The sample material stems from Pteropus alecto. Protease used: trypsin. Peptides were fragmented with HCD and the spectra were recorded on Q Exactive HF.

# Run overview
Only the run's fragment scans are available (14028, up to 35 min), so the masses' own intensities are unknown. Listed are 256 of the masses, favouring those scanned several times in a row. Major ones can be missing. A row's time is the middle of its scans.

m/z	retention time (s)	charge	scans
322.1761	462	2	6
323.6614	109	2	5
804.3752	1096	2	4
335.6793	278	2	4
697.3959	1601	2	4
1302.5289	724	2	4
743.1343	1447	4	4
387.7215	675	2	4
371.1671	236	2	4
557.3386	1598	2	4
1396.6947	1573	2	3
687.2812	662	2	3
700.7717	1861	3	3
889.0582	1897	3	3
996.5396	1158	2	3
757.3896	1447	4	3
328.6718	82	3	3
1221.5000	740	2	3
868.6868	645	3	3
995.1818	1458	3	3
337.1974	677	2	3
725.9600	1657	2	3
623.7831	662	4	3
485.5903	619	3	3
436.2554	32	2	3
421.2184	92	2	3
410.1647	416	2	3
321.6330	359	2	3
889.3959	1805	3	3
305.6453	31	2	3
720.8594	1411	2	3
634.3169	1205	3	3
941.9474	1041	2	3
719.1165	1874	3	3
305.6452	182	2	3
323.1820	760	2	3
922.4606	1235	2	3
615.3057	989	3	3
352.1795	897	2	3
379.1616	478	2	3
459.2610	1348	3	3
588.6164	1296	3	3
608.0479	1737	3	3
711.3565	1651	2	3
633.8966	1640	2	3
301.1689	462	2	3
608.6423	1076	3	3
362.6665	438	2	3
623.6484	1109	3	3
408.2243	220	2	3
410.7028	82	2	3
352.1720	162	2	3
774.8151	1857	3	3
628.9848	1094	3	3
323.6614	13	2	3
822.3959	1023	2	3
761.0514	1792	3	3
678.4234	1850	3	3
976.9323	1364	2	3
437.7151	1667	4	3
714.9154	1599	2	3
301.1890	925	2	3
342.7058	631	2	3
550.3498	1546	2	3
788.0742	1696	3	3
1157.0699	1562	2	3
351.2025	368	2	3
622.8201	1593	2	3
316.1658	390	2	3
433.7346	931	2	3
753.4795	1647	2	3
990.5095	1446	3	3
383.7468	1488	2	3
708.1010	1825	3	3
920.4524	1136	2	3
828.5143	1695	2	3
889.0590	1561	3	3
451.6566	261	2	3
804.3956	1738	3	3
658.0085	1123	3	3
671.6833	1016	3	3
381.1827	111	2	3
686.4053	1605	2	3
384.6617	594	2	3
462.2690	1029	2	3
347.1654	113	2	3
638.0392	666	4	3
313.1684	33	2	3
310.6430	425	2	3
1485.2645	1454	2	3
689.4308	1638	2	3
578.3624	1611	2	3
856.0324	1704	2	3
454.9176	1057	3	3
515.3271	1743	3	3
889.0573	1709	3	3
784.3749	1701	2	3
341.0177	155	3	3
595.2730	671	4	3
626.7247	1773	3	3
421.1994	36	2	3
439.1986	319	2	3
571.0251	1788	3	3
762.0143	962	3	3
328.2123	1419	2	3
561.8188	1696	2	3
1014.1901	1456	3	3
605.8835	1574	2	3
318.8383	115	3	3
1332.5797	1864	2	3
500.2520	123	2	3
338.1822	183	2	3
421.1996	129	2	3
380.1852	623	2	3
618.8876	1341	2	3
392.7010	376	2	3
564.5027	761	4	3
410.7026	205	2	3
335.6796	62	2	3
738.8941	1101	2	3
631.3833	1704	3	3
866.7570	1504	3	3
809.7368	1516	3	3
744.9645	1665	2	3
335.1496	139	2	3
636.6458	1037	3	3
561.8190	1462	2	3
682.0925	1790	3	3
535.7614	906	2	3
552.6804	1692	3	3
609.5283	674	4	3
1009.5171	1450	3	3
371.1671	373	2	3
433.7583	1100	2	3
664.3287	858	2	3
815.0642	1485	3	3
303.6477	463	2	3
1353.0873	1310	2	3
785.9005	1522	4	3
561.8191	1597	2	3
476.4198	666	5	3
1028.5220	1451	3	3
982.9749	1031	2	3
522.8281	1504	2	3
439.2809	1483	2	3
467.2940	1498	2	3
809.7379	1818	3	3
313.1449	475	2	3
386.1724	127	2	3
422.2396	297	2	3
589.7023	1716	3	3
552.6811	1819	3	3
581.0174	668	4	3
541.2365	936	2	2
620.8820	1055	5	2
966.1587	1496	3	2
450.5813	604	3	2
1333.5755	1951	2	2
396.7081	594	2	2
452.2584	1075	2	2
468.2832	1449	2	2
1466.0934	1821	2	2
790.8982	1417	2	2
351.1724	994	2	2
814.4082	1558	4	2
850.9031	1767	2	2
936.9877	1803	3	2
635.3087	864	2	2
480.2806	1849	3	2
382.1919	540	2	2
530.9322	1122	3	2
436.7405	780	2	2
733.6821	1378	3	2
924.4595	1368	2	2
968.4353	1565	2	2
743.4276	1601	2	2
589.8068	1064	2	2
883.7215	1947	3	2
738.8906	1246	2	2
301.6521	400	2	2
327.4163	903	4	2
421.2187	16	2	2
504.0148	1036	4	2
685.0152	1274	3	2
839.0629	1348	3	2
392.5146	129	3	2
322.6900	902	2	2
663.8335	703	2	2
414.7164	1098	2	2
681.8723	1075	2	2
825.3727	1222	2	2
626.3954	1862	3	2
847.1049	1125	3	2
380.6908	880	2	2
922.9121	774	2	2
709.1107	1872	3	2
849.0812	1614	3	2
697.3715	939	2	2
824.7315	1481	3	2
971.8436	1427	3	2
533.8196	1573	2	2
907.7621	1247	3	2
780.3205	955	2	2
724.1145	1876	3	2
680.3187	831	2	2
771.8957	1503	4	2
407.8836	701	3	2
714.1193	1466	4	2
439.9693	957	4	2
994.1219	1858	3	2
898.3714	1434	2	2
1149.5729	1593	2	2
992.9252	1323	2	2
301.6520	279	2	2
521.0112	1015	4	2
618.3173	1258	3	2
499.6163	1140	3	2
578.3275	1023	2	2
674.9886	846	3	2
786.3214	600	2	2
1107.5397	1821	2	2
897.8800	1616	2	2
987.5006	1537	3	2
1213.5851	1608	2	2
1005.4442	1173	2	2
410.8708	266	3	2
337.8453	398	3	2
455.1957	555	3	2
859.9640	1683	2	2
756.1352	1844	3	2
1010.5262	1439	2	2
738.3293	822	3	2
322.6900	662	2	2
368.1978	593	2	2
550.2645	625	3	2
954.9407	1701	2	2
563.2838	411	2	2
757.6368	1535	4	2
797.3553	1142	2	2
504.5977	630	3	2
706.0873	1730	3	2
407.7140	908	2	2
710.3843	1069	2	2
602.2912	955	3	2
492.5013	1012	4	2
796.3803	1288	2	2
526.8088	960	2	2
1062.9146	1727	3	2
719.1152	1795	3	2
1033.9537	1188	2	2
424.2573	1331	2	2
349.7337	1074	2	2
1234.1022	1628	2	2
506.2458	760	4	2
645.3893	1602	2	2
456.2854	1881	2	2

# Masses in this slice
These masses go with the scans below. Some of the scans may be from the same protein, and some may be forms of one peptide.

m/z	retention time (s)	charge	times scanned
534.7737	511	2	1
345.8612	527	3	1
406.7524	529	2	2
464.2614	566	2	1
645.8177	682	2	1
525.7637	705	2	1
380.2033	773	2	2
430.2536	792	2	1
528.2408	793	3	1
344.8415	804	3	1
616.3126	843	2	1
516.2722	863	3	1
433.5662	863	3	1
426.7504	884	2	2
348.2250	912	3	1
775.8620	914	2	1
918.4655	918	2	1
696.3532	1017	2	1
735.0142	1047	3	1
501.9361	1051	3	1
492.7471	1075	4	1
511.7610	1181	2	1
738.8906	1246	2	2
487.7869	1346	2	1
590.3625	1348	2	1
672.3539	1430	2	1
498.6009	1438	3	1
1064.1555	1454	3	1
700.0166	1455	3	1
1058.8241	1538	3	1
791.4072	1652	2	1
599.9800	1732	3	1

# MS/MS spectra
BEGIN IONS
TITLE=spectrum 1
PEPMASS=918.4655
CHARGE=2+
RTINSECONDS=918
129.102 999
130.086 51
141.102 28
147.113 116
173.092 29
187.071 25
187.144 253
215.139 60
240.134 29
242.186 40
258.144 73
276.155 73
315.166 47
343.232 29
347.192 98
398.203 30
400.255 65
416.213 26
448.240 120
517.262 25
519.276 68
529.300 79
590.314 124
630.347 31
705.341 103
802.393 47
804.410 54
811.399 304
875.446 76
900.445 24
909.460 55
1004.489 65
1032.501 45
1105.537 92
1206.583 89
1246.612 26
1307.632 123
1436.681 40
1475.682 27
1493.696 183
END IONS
Peak assignments: y1 147.113, y2 276.155, y3 347.192, y4 448.240, y5 519.276, y6 590.314, y7 705.341, y8 804.410, y9 875.446, y10 1004.489, y11 1105.537, y12 1206.583, y13 1307.632, y14 1436.681, y15 1493.696, y16^2 811.399, b2 215.139, b3 343.232, b4 400.255, b5 529.300, b6 630.347, b12 1246.612, y1-H2O 129.102, y1-NH3 130.086, y2-H2O 258.144, y15-H2O 1475.682, y16-H2O^2 802.393, a2 187.144, precursor-H2O^2 909.460, int(AT) 173.092, int(GE) 187.071, int(LK) 242.186, int(KGE) 315.166, int(KGET) 416.213
Interpretation: TLKGETTTEAVDAATAEK
Assignment confidence: 99%

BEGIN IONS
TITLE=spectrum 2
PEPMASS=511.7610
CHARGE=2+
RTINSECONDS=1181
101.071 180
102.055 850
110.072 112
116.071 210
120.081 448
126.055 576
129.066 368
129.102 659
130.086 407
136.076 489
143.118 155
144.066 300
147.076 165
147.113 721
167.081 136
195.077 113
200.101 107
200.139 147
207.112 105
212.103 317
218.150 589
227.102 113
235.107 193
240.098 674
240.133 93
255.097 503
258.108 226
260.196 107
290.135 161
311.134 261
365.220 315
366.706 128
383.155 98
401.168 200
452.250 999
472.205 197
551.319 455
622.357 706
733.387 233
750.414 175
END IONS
Peak assignments: y1 147.113, y2 218.150, y3 365.220, y4 452.250, y5 551.319, y6 622.357, y7 750.414, b1 144.066, b3 401.168, b4 472.205, y1-H2O 129.102, y1-NH3 130.086, y2-H2O 200.139, y7-NH3 733.387, y7-H2O^2 366.706, b2-H2O 255.097, b3-H2O 383.155, a1 116.071, int(QA) 200.101, int(SF-CO) 207.112, int(SF) 235.107, int(EQ-H2O) 240.098, int(EQ) 258.108, Imm-Q 101.071, Imm-E 102.055, Imm-F 120.081
Interpretation: [Acetyl]-TEQAVSFAK
Assignment confidence: 99%

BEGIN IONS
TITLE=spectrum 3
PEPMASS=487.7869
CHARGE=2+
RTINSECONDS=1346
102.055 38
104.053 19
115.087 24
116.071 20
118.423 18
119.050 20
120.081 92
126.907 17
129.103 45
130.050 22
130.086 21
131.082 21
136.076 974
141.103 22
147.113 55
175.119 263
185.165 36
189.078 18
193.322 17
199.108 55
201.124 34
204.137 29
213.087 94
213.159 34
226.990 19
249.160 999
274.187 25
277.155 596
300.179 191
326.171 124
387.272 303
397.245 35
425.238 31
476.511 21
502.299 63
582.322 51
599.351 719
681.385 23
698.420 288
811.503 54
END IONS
Peak assignments: y1 175.119, y2 274.187, y3 387.272, y4 502.299, y5 599.351, y5^2 300.179, y6 698.420, y7 811.503, b2 277.155, y5-NH3 582.322, a2 249.160, int(LV-CO) 185.165, int(PD) 213.087, int(LV) 213.159, int(PDL) 326.171, int(LVPD) 425.238, Imm-Y 136.076
Interpretation: YLVPDLVR
Assignment confidence: 99%

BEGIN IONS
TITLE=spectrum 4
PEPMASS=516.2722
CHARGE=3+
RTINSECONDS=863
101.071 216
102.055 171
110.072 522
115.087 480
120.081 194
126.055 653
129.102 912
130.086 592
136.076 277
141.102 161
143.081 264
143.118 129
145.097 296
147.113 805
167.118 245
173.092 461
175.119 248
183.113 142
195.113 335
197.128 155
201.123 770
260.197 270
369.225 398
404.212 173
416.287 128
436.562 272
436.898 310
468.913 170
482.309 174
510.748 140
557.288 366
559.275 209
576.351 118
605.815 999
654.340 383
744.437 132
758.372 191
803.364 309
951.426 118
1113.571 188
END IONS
Peak assignments: y1 147.113, y2 260.197, y4 416.287, y10 1113.571, y10^2 557.288, y11^2 605.815, y12^2 654.340, y12^3 436.562, y13^3 468.913, b2 143.081, y1-H2O 129.102, y1-NH3 130.086, a2 115.087, int(PP-CO) 167.118, int(PP) 195.113, Imm-Q 101.071, Imm-H 110.072, Imm-Y 136.076, y12^3 isotope 436.898
Interpretation: AAPPPPGYHQN[Deamidated]GVIK
Assignment confidence: 90%

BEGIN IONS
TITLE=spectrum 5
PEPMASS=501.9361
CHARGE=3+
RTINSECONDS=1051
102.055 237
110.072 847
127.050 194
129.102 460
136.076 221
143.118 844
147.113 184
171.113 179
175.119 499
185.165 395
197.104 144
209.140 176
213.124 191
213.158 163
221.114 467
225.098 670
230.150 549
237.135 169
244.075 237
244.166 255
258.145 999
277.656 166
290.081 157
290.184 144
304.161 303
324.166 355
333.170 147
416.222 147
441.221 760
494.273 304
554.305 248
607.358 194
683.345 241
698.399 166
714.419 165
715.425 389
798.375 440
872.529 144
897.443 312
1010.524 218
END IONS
Peak assignments: y1 175.119, y2 304.161, y3 441.221, y3^2 221.114, y4 554.305, y4^2 277.656, y5 683.345, y6 798.375, y7 897.443, y8 1010.524, y10^3 416.222, b2 171.113, b3 258.145, b5 494.273, b6 607.358, y5-H2O^2 333.170, a2 143.118, a3 230.150, int(VI-CO) 185.165, int(SH-CO) 197.104, int(HV-CO) 209.140, int(VI) 213.158, int(SH) 225.098, int(HV) 237.135, int(SHV) 324.166, Imm-E 102.055, Imm-H 110.072
Interpretation: GISHVIVDEIHER
Assignment confidence: 99%

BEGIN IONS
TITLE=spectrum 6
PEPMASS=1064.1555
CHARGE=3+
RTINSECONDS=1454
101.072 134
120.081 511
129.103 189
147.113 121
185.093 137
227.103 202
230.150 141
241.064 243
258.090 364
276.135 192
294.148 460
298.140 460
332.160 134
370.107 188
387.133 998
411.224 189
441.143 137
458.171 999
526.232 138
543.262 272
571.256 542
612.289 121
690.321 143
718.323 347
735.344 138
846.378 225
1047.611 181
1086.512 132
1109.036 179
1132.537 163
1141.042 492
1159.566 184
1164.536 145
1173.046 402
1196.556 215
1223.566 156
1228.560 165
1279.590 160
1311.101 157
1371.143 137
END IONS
Peak assignments: y1 147.113, y2 294.148, y9 1086.512, y10 1223.566, y10^2 612.289, y21^2 1173.046, b2 258.090, b3 387.133, b4 458.171, b5 571.256, b6 718.323, b7 846.378, y1-H2O 129.103, y2-CH4SO 230.150, y10-CH4SO 1159.566, y21-CH4SO^2 1141.042, y21-NH3^2 1164.536, y22-NH3^2 1228.560, a5 543.262, int(PS) 185.093, int(PE) 227.103, int(FQ) 276.135, int(PEA) 298.140, int(PSF) 332.160, int(PEAL) 411.224, Imm-Q 101.072, Imm-F 120.081
Interpretation: C[Carbamidomethyl]PEALFQPSFLGM[Oxidation]ESSGIHETTFNSIM[Oxidation]K
Assignment confidence: 90%

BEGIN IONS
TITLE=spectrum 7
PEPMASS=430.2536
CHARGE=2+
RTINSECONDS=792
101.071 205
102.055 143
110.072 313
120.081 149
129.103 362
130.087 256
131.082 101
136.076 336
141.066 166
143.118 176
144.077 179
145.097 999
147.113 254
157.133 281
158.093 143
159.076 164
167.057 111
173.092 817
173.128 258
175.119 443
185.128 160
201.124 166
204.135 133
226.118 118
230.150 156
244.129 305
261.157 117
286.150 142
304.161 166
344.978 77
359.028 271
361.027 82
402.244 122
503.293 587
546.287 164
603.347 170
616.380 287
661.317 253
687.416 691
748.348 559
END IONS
Peak assignments: y1 175.119, y3 402.244, y4 503.293, y5 616.380, y6 687.416, b2 173.092, b3 244.129, y1-NH3 158.093, y2-NH3 286.150, b3-H2O 226.118, a2 145.097, int(AI-CO) 157.133, int(TV-CO) 173.128, int(AI) 185.128, int(TV) 201.124, Imm-Q 101.071
Interpretation: TAAITVQR
Assignment confidence: 99%

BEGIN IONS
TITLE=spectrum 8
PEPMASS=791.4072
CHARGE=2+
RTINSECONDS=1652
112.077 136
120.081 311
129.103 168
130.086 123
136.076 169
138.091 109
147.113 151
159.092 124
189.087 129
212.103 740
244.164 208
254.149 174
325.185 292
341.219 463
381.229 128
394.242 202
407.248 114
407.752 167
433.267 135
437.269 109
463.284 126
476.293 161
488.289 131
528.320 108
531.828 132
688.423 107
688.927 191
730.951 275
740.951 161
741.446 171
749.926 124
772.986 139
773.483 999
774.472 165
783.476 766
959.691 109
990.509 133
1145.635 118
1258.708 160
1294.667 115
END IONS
Peak assignments: no assignments
Interpretation: none found

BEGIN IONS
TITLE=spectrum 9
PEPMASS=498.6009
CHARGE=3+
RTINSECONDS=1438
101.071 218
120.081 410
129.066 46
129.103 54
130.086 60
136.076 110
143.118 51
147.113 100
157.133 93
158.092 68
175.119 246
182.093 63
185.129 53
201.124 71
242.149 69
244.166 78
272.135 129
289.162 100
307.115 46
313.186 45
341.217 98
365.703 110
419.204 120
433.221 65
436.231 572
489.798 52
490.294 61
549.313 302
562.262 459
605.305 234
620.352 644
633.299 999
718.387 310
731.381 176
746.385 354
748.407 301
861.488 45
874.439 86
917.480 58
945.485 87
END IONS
Peak assignments: y1 175.119, y2 289.162, y3 436.231, y4 549.313, y5 620.352, y6 748.407, y7 861.488, b3 433.221, b4 562.262, b5 633.299, b6 746.385, b7 874.439, b8 945.485, y1-NH3 158.092, y2-NH3 272.135, y3-NH3 419.204, y6-NH3 731.381, a5 605.305, a6 718.387, a8 917.480, int(AL-CO) 157.133, int(AL) 185.129, int(LQ) 242.149, int(ALQ) 313.186, Imm-Q 101.071, Imm-F 120.081
Interpretation: RFEEALQAIFNR
Assignment confidence: 99%

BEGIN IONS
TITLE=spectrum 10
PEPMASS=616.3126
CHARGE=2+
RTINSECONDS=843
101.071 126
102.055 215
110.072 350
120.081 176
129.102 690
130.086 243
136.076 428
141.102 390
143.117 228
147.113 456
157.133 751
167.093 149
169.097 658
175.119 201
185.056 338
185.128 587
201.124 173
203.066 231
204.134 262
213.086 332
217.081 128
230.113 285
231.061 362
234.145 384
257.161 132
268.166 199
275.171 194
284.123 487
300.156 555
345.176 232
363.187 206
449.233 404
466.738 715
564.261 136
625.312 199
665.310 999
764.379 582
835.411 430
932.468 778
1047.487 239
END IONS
Peak assignments: y1 147.113, y2 204.134, y3 275.171, y5 449.233, y6 564.261, y7 665.310, y8 764.379, y9 835.411, y10 932.468, y10^2 466.738, y11 1047.487, b2 185.128, b3 300.156, y1-H2O 129.102, y1-NH3 130.086, y3-H2O 257.161, y4-NH3 345.176, a2 157.133, int(PA-CO) 141.102, int(PA) 169.097, int(DS-H2O) 185.056, int(VT) 201.124, int(DS) 203.066, int(DP) 213.086, int(TD) 217.081, int(PAV) 268.166, int(ADP) 284.123
Interpretation: LADPAVTDSSAGK
Assignment confidence: 99%

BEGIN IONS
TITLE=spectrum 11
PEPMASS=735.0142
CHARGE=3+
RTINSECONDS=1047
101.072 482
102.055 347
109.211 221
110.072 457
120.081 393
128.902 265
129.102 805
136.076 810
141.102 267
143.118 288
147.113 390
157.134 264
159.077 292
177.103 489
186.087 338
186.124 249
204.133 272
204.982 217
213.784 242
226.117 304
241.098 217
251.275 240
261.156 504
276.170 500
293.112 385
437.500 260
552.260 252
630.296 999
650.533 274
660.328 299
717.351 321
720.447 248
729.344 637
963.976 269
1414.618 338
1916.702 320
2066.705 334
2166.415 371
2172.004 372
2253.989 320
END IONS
Peak assignments: no assignments
Interpretation: no confident match

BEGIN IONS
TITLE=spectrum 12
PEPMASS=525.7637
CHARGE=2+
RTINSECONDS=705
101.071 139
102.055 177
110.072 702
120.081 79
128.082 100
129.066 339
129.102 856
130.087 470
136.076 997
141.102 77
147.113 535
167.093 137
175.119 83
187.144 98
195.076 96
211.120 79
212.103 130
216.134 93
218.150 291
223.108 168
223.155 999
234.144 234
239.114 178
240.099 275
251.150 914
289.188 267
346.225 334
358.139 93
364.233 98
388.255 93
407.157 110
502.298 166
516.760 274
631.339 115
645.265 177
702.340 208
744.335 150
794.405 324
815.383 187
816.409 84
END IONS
Peak assignments: y1 147.113, y2 218.150, y3 289.188, y4 388.255, y5 502.298, y6 631.339, y7 794.405, y1-H2O 129.102, y1-NH3 130.087, b2-H2O 239.114, b2-NH3 240.099, b5-H2O 645.265, b6-H2O 744.335, a1 101.071, precursor-H2O^2 516.760, int(YEN) 407.157, Imm-E 102.055, Imm-Y 136.076
Interpretation: QQYENVAAK
Assignment confidence: 99%

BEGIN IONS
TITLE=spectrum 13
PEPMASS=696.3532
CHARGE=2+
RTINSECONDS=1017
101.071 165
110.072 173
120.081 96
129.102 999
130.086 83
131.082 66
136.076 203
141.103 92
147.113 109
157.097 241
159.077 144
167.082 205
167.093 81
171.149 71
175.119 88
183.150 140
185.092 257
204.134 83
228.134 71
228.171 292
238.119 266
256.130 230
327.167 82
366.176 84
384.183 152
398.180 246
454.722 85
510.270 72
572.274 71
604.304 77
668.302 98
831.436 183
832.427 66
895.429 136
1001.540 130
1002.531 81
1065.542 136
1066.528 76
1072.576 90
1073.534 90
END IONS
Peak assignments: y1 175.119, y6 668.302, y8 895.429, y10 1065.542, y12^2 604.304, b2 185.092, b3 256.130, b4 327.167, b5 384.183, y8-CH4SO 831.436, y10-CH4SO 1001.540, y11-CH4SO 1072.576, b2-H2O 167.082, b3-H2O 238.119, b5-H2O 366.176, a2 157.097, a3 228.134
Interpretation: PSAAGINLM[Oxidation]TGSTR
Assignment confidence: 99%

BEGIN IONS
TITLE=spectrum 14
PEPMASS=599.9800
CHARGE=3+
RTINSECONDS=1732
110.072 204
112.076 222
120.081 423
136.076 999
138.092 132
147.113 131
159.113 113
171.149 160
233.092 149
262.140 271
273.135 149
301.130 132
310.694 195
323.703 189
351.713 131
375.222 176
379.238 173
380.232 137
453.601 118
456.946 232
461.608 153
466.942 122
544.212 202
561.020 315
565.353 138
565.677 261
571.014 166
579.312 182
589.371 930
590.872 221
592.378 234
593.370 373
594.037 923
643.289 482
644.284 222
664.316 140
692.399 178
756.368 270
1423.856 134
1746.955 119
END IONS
Peak assignments: y1 147.113, y2 262.140, y3 375.222, y5 579.312, y6 692.399, b2 301.130, b5 544.212, b6 643.289, b7 756.368, a2 273.135, Imm-H 110.072, Imm-F 120.081, Imm-Y 136.076
Interpretation: HYAGDVIYSVIGFIDK picked at isotope +1
Assignment confidence: 99%

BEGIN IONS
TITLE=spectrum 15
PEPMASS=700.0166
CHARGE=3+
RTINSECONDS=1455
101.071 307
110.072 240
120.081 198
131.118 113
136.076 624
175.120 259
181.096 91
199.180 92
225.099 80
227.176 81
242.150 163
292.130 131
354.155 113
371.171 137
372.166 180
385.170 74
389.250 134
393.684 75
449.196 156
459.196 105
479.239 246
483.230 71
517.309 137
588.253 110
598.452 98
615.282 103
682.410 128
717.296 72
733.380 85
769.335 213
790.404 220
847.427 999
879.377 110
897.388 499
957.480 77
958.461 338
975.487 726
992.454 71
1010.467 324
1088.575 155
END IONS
Peak assignments: y1 175.120, y3 389.250, y4 517.309, y6 733.380, y7 790.404, y8 847.427, y9 975.487, y10 1088.575, b3 372.166, b4 459.196, b6 769.335, b6^2 385.170, b7 897.388, b7^2 449.196, b8 1010.467, y9-H2O 957.480, y9-NH3 958.461, y9-H2O^2 479.239, b3-H2O 354.155, b5-H2O 588.253, b7-H2O 879.377, b8-H2O 992.454, int(LL-CO) 199.180, int(HS) 225.099, int(LL) 227.176, int(QL) 242.150, int(YQ) 292.130, Imm-Q 101.071, Imm-H 110.072, Imm-F 120.081, Imm-Y 136.076
Interpretation: SFHSFYQLLQGGSEQTLR
Assignment confidence: 99%

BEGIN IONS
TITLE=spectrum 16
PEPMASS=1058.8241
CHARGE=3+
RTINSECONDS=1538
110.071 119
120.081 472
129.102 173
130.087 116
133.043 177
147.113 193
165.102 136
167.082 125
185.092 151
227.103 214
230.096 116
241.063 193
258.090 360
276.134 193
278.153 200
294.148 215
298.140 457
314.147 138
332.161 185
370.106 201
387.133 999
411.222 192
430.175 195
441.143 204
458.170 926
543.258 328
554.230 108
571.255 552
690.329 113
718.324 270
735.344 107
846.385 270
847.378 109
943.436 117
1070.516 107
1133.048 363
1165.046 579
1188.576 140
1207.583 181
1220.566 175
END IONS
Relative to scan 6, this peptide measures about 15.99 Da lighter. Shared peaks include that scan's b2, b3, b4, b5, b6, b7 and y1. Shifted by that mass, divided by the ion's charge: that scan's y2 to 278.153, y9 to 1070.516, y10 to 1207.583, y21^2 to 1165.046.
Peak assignments: y1 147.113, y2 278.153, y9 1070.516, y10 1207.583, y21^2 1165.046, b2 258.090, b3 387.133, b4 458.170, b5 571.255, b6 718.324, b7 846.385, b8 943.436, y1-H2O 129.102, y1-NH3 130.087, y21-CH4SO^2 1133.048, y22-NH3^2 1220.566, a1 133.043, a2 230.096, a4 430.175, a5 543.258, a6 690.329, int(PS-H2O) 167.082, int(PS) 185.092, int(PE) 227.103, int(FQ) 276.134, int(PEA) 298.140, int(PSF) 332.161, int(PEAL) 411.222, Imm-H 110.071, Imm-F 120.081
Interpretation: C[Carbamidomethyl]PEALFQPSFLGM[Oxidation]ESSGIHETTFNSIMK
Assignment confidence: 90%

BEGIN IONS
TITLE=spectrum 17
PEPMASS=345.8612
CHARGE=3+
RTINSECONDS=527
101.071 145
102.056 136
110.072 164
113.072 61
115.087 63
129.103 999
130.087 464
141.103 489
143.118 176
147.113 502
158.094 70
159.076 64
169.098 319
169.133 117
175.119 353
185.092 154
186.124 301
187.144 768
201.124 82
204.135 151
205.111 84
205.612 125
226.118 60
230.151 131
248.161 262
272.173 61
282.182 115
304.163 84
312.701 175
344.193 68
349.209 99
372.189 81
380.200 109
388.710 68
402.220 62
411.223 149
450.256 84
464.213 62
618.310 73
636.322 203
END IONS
Peak assignments: y1 147.113, y2 248.161, y3 349.209, y4 450.256, y6 636.322, b1 159.076, y1-H2O 129.103, y1-NH3 130.087, y2-H2O 230.151, y6-H2O 618.310, Imm-E 102.056
Interpretation: [Carbamidomethyl]-TLKGETTTK
Assignment confidence: 35%
Could also be: TLK[Carbamidomethyl]GETTTK 30%; TLKGE[Carbamidomethyl]TTTK 10%
Too few site-determining ions to place the modification firmly.

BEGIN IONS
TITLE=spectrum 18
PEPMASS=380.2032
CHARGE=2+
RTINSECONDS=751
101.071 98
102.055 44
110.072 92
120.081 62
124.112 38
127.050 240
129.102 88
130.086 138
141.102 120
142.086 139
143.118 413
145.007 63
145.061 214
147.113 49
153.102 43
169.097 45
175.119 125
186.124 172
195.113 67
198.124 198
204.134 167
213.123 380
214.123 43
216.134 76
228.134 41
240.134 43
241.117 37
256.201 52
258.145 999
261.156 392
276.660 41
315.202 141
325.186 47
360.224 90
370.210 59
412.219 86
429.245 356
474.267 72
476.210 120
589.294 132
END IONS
Peak assignments: y1 147.113, y2 204.134, y3 261.156, y7 589.294, b2 258.145, b4 412.219, y1-H2O 129.102, y1-NH3 130.086, y2-H2O 186.124, b2-H2O 240.134, a1 143.118, int(GS-H2O) 127.050, int(GS) 145.061
Interpretation: [Carbamidomethyl]-LSPGSGGK
Assignment confidence: 90%

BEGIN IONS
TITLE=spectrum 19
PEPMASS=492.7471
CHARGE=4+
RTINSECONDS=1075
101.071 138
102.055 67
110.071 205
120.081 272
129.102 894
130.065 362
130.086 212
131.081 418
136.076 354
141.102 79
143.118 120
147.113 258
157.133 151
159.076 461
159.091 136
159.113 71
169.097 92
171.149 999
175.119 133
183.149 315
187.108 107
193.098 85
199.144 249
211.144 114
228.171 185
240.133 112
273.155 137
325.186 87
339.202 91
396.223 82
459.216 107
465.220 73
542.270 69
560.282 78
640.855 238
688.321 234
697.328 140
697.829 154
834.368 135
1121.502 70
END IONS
Peak assignments: no assignments
Interpretation: none found

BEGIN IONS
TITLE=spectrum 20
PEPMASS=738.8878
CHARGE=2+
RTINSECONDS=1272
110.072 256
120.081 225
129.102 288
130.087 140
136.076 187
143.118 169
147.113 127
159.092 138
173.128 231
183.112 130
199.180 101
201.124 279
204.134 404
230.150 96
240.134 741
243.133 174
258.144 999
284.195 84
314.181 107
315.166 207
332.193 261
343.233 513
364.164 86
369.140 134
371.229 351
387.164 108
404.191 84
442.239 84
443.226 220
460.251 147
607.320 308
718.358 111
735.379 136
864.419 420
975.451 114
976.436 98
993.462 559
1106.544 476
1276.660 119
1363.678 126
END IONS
Peak assignments: y1 147.113, y2 204.134, y3 332.193, y4 460.251, y5 607.320, y6 735.379, y7 864.419, y8 993.462, y9 1106.544, y11 1276.660, y12 1363.678, b2 201.124, b3 258.144, b4 371.229, y1-H2O 129.102, y1-NH3 130.087, y3-H2O 314.181, y3-NH3 315.166, y4-H2O 442.239, y4-NH3 443.226, y6-NH3 718.358, y8-H2O 975.451, y8-NH3 976.436, b2-H2O 183.112, b3-H2O 240.134, a2 173.128, a3 230.150, a4 343.233, int(LE) 243.133, int(GLL) 284.195, int(QFQ) 404.191, Imm-F 120.081
Interpretation: ISGLLEEQFQQGK
Assignment confidence: 99%

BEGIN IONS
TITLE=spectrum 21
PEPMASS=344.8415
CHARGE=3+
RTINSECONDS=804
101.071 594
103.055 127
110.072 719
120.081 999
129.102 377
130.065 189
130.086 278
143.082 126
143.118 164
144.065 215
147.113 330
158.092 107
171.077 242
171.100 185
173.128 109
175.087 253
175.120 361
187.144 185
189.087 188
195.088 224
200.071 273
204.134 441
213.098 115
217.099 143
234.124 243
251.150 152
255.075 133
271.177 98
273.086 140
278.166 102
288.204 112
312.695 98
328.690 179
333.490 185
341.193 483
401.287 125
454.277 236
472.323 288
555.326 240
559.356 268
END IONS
Peak assignments: y1 147.113, y2 204.134, y3 341.193, y3^2 171.100, y4 454.277, y5 555.326, y5^2 278.166, y6^2 328.690, y1-H2O 129.102, y1-NH3 130.086, a2 234.124, int(HG) 195.088, int(IH) 251.150, Imm-H 110.072, Imm-F 120.081
Interpretation: NFDTTIHGK
Assignment confidence: 99%

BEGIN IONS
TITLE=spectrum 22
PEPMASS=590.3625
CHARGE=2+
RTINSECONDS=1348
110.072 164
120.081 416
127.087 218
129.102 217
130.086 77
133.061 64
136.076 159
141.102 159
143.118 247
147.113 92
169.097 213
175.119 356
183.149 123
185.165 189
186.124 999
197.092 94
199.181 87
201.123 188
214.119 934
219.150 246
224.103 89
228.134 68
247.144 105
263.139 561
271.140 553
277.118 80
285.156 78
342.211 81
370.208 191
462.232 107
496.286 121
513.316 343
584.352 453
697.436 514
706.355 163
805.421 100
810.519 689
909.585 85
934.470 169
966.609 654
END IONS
Peak assignments: y1 175.119, y4 513.316, y5 584.352, y6 697.436, y7 810.519, y8 909.585, y9 966.609, b2 214.119, b3 271.140, b4 370.208, y4-NH3 496.286, b2-NH3 197.092, a2 186.124, a4 342.211, int(AP-CO) 141.102, int(AP) 169.097
Interpretation: NVGVILAPLQR
Assignment confidence: 99%

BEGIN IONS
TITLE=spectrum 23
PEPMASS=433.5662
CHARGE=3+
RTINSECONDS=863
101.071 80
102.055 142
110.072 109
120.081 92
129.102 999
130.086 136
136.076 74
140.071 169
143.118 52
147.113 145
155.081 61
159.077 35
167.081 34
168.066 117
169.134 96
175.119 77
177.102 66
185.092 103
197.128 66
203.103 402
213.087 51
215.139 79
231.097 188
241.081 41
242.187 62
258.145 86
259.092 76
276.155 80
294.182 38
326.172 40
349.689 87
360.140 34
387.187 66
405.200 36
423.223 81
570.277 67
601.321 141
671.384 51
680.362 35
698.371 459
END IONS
Peak assignments: y1 147.113, y2 276.155, y3 405.200, y3^2 203.103, b2 231.097, b3 360.140, b5 601.321, b6 698.371, b6^2 349.689, y1-H2O 129.102, y1-NH3 130.086, y2-H2O 258.145, y3-H2O 387.187, b2-H2O 213.087, b6-H2O 680.362, int(PV-CO) 169.134, int(PV) 197.128, int(EE-H2O) 241.081, int(LK) 242.187, int(EE) 259.092, int(PPV) 294.182, int(PVE) 326.172, int(PPVE) 423.223, Imm-E 102.055
Interpretation: TEELKPPVEEK
Assignment confidence: 99%

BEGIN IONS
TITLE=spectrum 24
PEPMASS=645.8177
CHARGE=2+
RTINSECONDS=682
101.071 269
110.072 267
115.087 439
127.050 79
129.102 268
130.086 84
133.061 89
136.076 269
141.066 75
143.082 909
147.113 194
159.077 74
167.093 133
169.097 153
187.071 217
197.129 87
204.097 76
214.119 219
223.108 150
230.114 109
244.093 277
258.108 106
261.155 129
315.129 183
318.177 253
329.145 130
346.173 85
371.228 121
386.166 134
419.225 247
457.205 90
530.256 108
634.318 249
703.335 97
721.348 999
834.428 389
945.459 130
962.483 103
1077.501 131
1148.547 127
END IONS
Peak assignments: y1 147.113, y2 261.155, y3 318.177, y4 419.225, y6 634.318, y7 721.348, y8 834.428, y9 962.483, y11 1148.547, b2 143.082, b3 214.119, b4 329.145, b5 457.205, y1-H2O 129.102, y1-NH3 130.086, y5-NH3 530.256, y7-H2O 703.335, y9-NH3 945.459, a2 115.087, int(TG-H2O) 141.066, int(TG) 159.077, int(AD) 187.071, int(QT) 230.114, int(DQ) 244.093, int(AAD) 258.108, int(ADQ) 315.129, int(AADQ) 386.166, Imm-Q 101.071
Interpretation: AAADQISSQTGNK
Assignment confidence: 99%

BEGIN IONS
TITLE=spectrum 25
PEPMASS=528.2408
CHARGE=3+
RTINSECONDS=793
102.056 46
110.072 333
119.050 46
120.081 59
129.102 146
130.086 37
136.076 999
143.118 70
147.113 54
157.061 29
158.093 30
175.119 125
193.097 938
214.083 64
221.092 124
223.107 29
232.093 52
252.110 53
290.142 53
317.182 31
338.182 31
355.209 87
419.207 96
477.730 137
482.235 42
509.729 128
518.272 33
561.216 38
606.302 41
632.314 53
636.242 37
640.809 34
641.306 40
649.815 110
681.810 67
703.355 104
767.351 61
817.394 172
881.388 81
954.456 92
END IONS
Peak assignments: y1 175.119, y3 419.207, y6 767.351, y7 881.388, y8^2 509.729, y12^2 681.810, b2 221.092, y1-NH3 158.093, y3-CH4SO 355.209, y4-CH4SO 518.272, y5-CH4SO 632.314, y6-CH4SO 703.355, y7-CH4SO 817.394, y8-CH4SO 954.456, y8-CH4SO^2 477.730, y12-CH4SO^2 649.815, a2 193.097, int(SSG-H2O) 214.083, int(SSG) 232.093, int(HN) 252.110, Imm-H 110.072, Imm-Y 136.076
Interpretation: GYSSGIHNANYPM[Oxidation]R
Assignment confidence: 90%

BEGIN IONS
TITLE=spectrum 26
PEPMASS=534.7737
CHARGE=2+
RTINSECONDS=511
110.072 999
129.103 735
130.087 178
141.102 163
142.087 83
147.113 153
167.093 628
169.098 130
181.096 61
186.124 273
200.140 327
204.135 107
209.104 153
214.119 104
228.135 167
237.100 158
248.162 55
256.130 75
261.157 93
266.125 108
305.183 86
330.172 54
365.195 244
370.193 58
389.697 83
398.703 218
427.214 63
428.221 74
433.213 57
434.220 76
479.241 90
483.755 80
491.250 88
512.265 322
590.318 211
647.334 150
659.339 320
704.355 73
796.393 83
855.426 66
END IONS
Peak assignments: y1 147.113, y2 204.135, y5 590.318, y6 704.355, b2 228.135, b3 365.195, b4 479.241, b6^2 389.697, b7^2 433.213, y1-H2O 129.103, y1-NH3 130.087, y2-H2O 186.124, a2 200.140, Imm-H 110.072
Interpretation: NLHNE[Carbamidomethyl]ISGK
Assignment confidence: 70%

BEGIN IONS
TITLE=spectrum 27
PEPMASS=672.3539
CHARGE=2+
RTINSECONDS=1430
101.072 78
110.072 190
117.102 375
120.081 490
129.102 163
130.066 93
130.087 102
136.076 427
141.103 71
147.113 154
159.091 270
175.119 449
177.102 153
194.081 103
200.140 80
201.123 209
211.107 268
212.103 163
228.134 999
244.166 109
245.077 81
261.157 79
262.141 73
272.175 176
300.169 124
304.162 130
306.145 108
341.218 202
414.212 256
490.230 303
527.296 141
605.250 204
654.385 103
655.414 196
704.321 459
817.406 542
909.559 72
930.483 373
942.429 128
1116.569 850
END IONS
Peak assignments: y1 175.119, y4 490.230, y5 605.250, y6 704.321, y7 817.406, y8 930.483, y9 1116.569, b2 228.134, b3 414.212, b4 527.296, b2-NH3 211.107, a2 200.140, int(DE) 245.077, int(WL-CO) 272.175, int(WL) 300.169, Imm-Q 101.072, Imm-W 159.091
Interpretation: VQWLIVDEADR
Assignment confidence: 99%

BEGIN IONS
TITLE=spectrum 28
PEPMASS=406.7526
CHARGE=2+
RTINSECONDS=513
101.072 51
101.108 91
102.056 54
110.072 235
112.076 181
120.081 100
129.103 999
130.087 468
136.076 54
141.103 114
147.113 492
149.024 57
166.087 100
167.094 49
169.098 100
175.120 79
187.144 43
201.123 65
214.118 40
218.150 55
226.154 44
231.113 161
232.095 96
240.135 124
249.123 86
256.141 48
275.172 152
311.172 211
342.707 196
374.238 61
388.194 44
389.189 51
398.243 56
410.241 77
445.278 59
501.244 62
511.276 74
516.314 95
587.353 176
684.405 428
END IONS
Peak assignments: y1 147.113, y2 218.150, y3 275.172, y4 374.238, y5 445.278, y6 516.314, y7 587.353, y8 684.405, y8^2 342.707, b2 226.154, y1-H2O 129.103, y1-NH3 130.087, y2-NH3 201.123, a1 101.108, precursor-NH3^2 398.243, int(PA-CO) 141.103, int(PA) 169.098, int(AAA) 214.118, int(PAA) 240.135, int(PAAA) 311.172, int(PAAAV) 410.241
Interpretation: KPAAAVGAK
Assignment confidence: 99%

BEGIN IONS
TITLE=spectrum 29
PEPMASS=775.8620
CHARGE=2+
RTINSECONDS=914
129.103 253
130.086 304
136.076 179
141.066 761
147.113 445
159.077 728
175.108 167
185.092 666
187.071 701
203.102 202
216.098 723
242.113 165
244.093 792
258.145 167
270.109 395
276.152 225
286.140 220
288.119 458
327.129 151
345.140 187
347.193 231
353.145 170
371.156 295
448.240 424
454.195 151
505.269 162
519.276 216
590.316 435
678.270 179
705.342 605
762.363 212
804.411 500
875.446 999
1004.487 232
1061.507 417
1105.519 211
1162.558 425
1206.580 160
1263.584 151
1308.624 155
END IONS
Compared with scan 1, the neutral mass is about 285.21 Da lighter. Recurring here: scan 1's y2, y3, y4, y5, y6, y7, y8 and y9.
Peak assignments: y1 147.113, y2 276.152, y3 347.193, y4 448.240, y5 519.276, y6 590.316, y7 705.342, y8 804.411, y9 875.446, y10 1061.507, y11 1162.558, b2 187.071, b3 288.119, y1-H2O 129.103, y1-NH3 130.086, y2-H2O 258.145, b3-H2O 270.109, b4-H2O 371.156, a2 159.077, int(TT-CO) 175.108, int(TT-H2O) 185.092, int(TT) 203.102, int(AVD) 286.140
Interpretation: GETTTE[Carbamidomethyl]AVDAATAEK
Assignment confidence: 55%
Could also be: [Carbamidomethyl]-GETTTEAVDAATAEK 10%
Too few site-determining ions to place the modification firmly.

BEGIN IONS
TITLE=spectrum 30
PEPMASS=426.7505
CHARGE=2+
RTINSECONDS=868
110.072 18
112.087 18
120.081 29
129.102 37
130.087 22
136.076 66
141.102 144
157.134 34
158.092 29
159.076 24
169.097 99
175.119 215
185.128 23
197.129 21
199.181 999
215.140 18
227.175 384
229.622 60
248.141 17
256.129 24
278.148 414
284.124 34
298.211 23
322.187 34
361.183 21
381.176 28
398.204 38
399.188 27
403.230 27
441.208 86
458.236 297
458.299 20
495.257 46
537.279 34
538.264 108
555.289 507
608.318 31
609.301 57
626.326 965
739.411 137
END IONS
Peak assignments: y1 175.119, y2 361.183, y3 458.236, y4 555.289, y4^2 278.148, y5 626.326, y6 739.411, b2 227.175, b3 298.211, y1-NH3 158.092, y3-NH3 441.208, y4-H2O 537.279, y4-NH3 538.264, y5-H2O 608.318, y5-NH3 609.301, a2 199.181, int(AP-CO) 141.102, int(IA-CO) 157.134, int(AP) 169.097, int(IA) 185.128, int(PE[Carbamidomethyl]-CO) 256.129, int(PE[Carbamidomethyl]) 284.124, int(PPE[Carbamidomethyl]) 381.176, Imm-R-NH3 112.087
Interpretation: IIAPPE[Carbamidomethyl]R
Assignment confidence: 90%

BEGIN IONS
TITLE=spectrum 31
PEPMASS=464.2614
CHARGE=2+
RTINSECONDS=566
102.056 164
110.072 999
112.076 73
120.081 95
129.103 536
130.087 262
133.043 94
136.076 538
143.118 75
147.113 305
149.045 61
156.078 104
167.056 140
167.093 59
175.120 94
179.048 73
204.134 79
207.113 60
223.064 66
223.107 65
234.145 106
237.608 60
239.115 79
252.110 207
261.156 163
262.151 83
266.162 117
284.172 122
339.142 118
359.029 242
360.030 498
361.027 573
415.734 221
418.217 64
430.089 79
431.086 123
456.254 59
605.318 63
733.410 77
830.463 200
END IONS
Peak assignments: y1 147.113, y2 234.145, y1-H2O 129.103, y1-NH3 130.087, Imm-E 102.056
Interpretation: KEPEPISK
Assignment confidence: 65%

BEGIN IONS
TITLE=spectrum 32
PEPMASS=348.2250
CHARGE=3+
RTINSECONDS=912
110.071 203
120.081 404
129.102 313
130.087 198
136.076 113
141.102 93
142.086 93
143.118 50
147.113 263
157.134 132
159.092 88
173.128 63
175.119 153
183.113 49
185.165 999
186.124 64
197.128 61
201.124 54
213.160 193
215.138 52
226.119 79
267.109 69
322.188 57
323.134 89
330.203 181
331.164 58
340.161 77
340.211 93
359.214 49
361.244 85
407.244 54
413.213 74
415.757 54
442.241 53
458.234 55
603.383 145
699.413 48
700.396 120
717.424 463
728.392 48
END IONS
Peak assignments: y1 147.113, y3 361.244, y5 603.383, y6 717.424, y6^2 359.214, y7^2 415.757, b2 213.160, y1-H2O 129.102, y1-NH3 130.087, y6-H2O 699.413, y6-NH3 700.396, y7-NH3^2 407.244, a2 185.165, int(TL-H2O) 197.128, int(TL) 215.138, int(NGK[Carbamidomethyl]T) 458.234
Interpretation: LVINGK[Carbamidomethyl]TLK
Assignment confidence: 75%

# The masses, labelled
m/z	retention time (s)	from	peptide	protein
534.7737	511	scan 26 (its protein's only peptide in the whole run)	NLHNE[Carbamidomethyl]ISGK (uncertain)	Desmoplakin (L5KUY4), if the peptide is right (rests on one peptide)
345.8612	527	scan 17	[Carbamidomethyl]-TLKGETTTK (only a guess)	spg of Streptococcus sp., a contaminant, if the peptide is right
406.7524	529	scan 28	KPAAAVGAK	Histone H1.3 (L5JW28)
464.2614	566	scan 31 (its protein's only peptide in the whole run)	KEPEPISK (uncertain)	Protein SGT1 (L5KDB6), if the peptide is right (rests on one peptide)
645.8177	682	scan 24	AAADQISSQTGNK	2,4-dienoyl-CoA reductase [(3E)-enoyl-CoA-producing], mitochondrial (L5JTT5)
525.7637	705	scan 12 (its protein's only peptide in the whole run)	QQYENVAAK	Vimentin (L5L005) (rests on one peptide)
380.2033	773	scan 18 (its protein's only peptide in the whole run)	[Carbamidomethyl]-LSPGSGGK	Centrosomal protein kizuna (L5JZL2) (rests on one peptide)
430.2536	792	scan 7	TAAITVQR	Unconventional myosin-Va (L5K3U0)
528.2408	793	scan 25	GYSSGIHNANYPM[Oxidation]R	Myosin-Ie (L5K4J5)
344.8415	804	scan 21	NFDTTIHGK	Unconventional myosin-Id (L5JR20)
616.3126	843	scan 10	LADPAVTDSSAGK	Zinc finger protein 346 (L5JXB2)
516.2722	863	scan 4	AAPPPPGYHQN[Deamidated]GVIK	Myosin-Ie (L5K4J5)
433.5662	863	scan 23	TEELKPPVEEK	Ras GTPase-activating protein-binding protein 2 (L5KZ81)
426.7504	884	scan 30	IIAPPE[Carbamidomethyl]R	Actin, cytoplasmic 1 (L5L2F8)
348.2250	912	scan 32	LVINGK[Carbamidomethyl]TLK (uncertain)	spg of Streptococcus sp., a contaminant, if the peptide is right
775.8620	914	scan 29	GETTTE[Carbamidomethyl]AVDAATAEK (uncertain)	spg of Streptococcus sp., a contaminant, if the peptide is right
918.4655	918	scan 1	TLKGETTTEAVDAATAEK	spg of Streptococcus sp., a contaminant
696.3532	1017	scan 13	PSAAGINLM[Oxidation]TGSTR	RNA helicase (L5KYW2)
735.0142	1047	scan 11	no label	-
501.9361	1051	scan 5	GISHVIVDEIHER	RNA helicase (L5KYW2)
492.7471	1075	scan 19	no label	-
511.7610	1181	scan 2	[Acetyl]-TEQAVSFAK	a variant or close relative of ADP/ATP translocase (L5L761)
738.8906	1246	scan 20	ISGLLEEQFQQGK	40S ribosomal protein S8 (L5KPL3)
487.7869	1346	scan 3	YLVPDLVR	Nicotinamide-nucleotide adenylyltransferase (L5KG64)
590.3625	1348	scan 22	NVGVILAPLQR	Nicotinamide-nucleotide adenylyltransferase (L5KG64)
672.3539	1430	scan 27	VQWLIVDEADR	ATP-dependent RNA helicase (L5K9Y8)
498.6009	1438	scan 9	RFEEALQAIFNR	Unconventional myosin-Id (L5JR20)
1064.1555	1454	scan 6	C[Carbamidomethyl]PEALFQPSFLGM[Oxidation]ESSGIHETTFNSIM[Oxidation]K	a variant or close relative of Actin, cytoplasmic 1 (L5L2F8)
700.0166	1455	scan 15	SFHSFYQLLQGGSEQTLR	Unconventional myosin-Id (L5JR20)
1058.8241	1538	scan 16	C[Carbamidomethyl]PEALFQPSFLGM[Oxidation]ESSGIHETTFNSIMK	a variant or close relative of Actin, cytoplasmic 1 (L5L2F8)
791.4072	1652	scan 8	no label	-
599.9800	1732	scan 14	HYAGDVIYSVIGFIDK picked at isotope +1	Unconventional myosin-Id (L5JR20)

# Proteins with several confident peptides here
- Scans 3 and 22: 2 peptides of Nicotinamide-nucleotide adenylyltransferase (PAL_GLEAN10013022, L5KG64). These scans cover residues 300-307 and 324-334 of its 341 residues.
- Scans 4 and 25: 2 peptides of Myosin-Ie (PAL_GLEAN10023424, L5K4J5). These scans cover residues 193-221 of its 361 residues.
- Scans 5 and 13: 2 peptides of RNA helicase (PAL_GLEAN10017683, L5KYW2). These scans cover residues 488-500 and 1125-1138 of its 1263 residues.
- Scans 6, 16 and 30: 2 peptides of Actin, cytoplasmic 1 (PAL_GLEAN10018968, L5L2F8) or of its close relatives.
- Scans 9, 14, 15 and 21: 4 peptides of Unconventional myosin-Id (PAL_GLEAN10019886, L5JR20). These scans cover residues 193-210, 360-368, 500-515 and 764-775 of its 926 residues.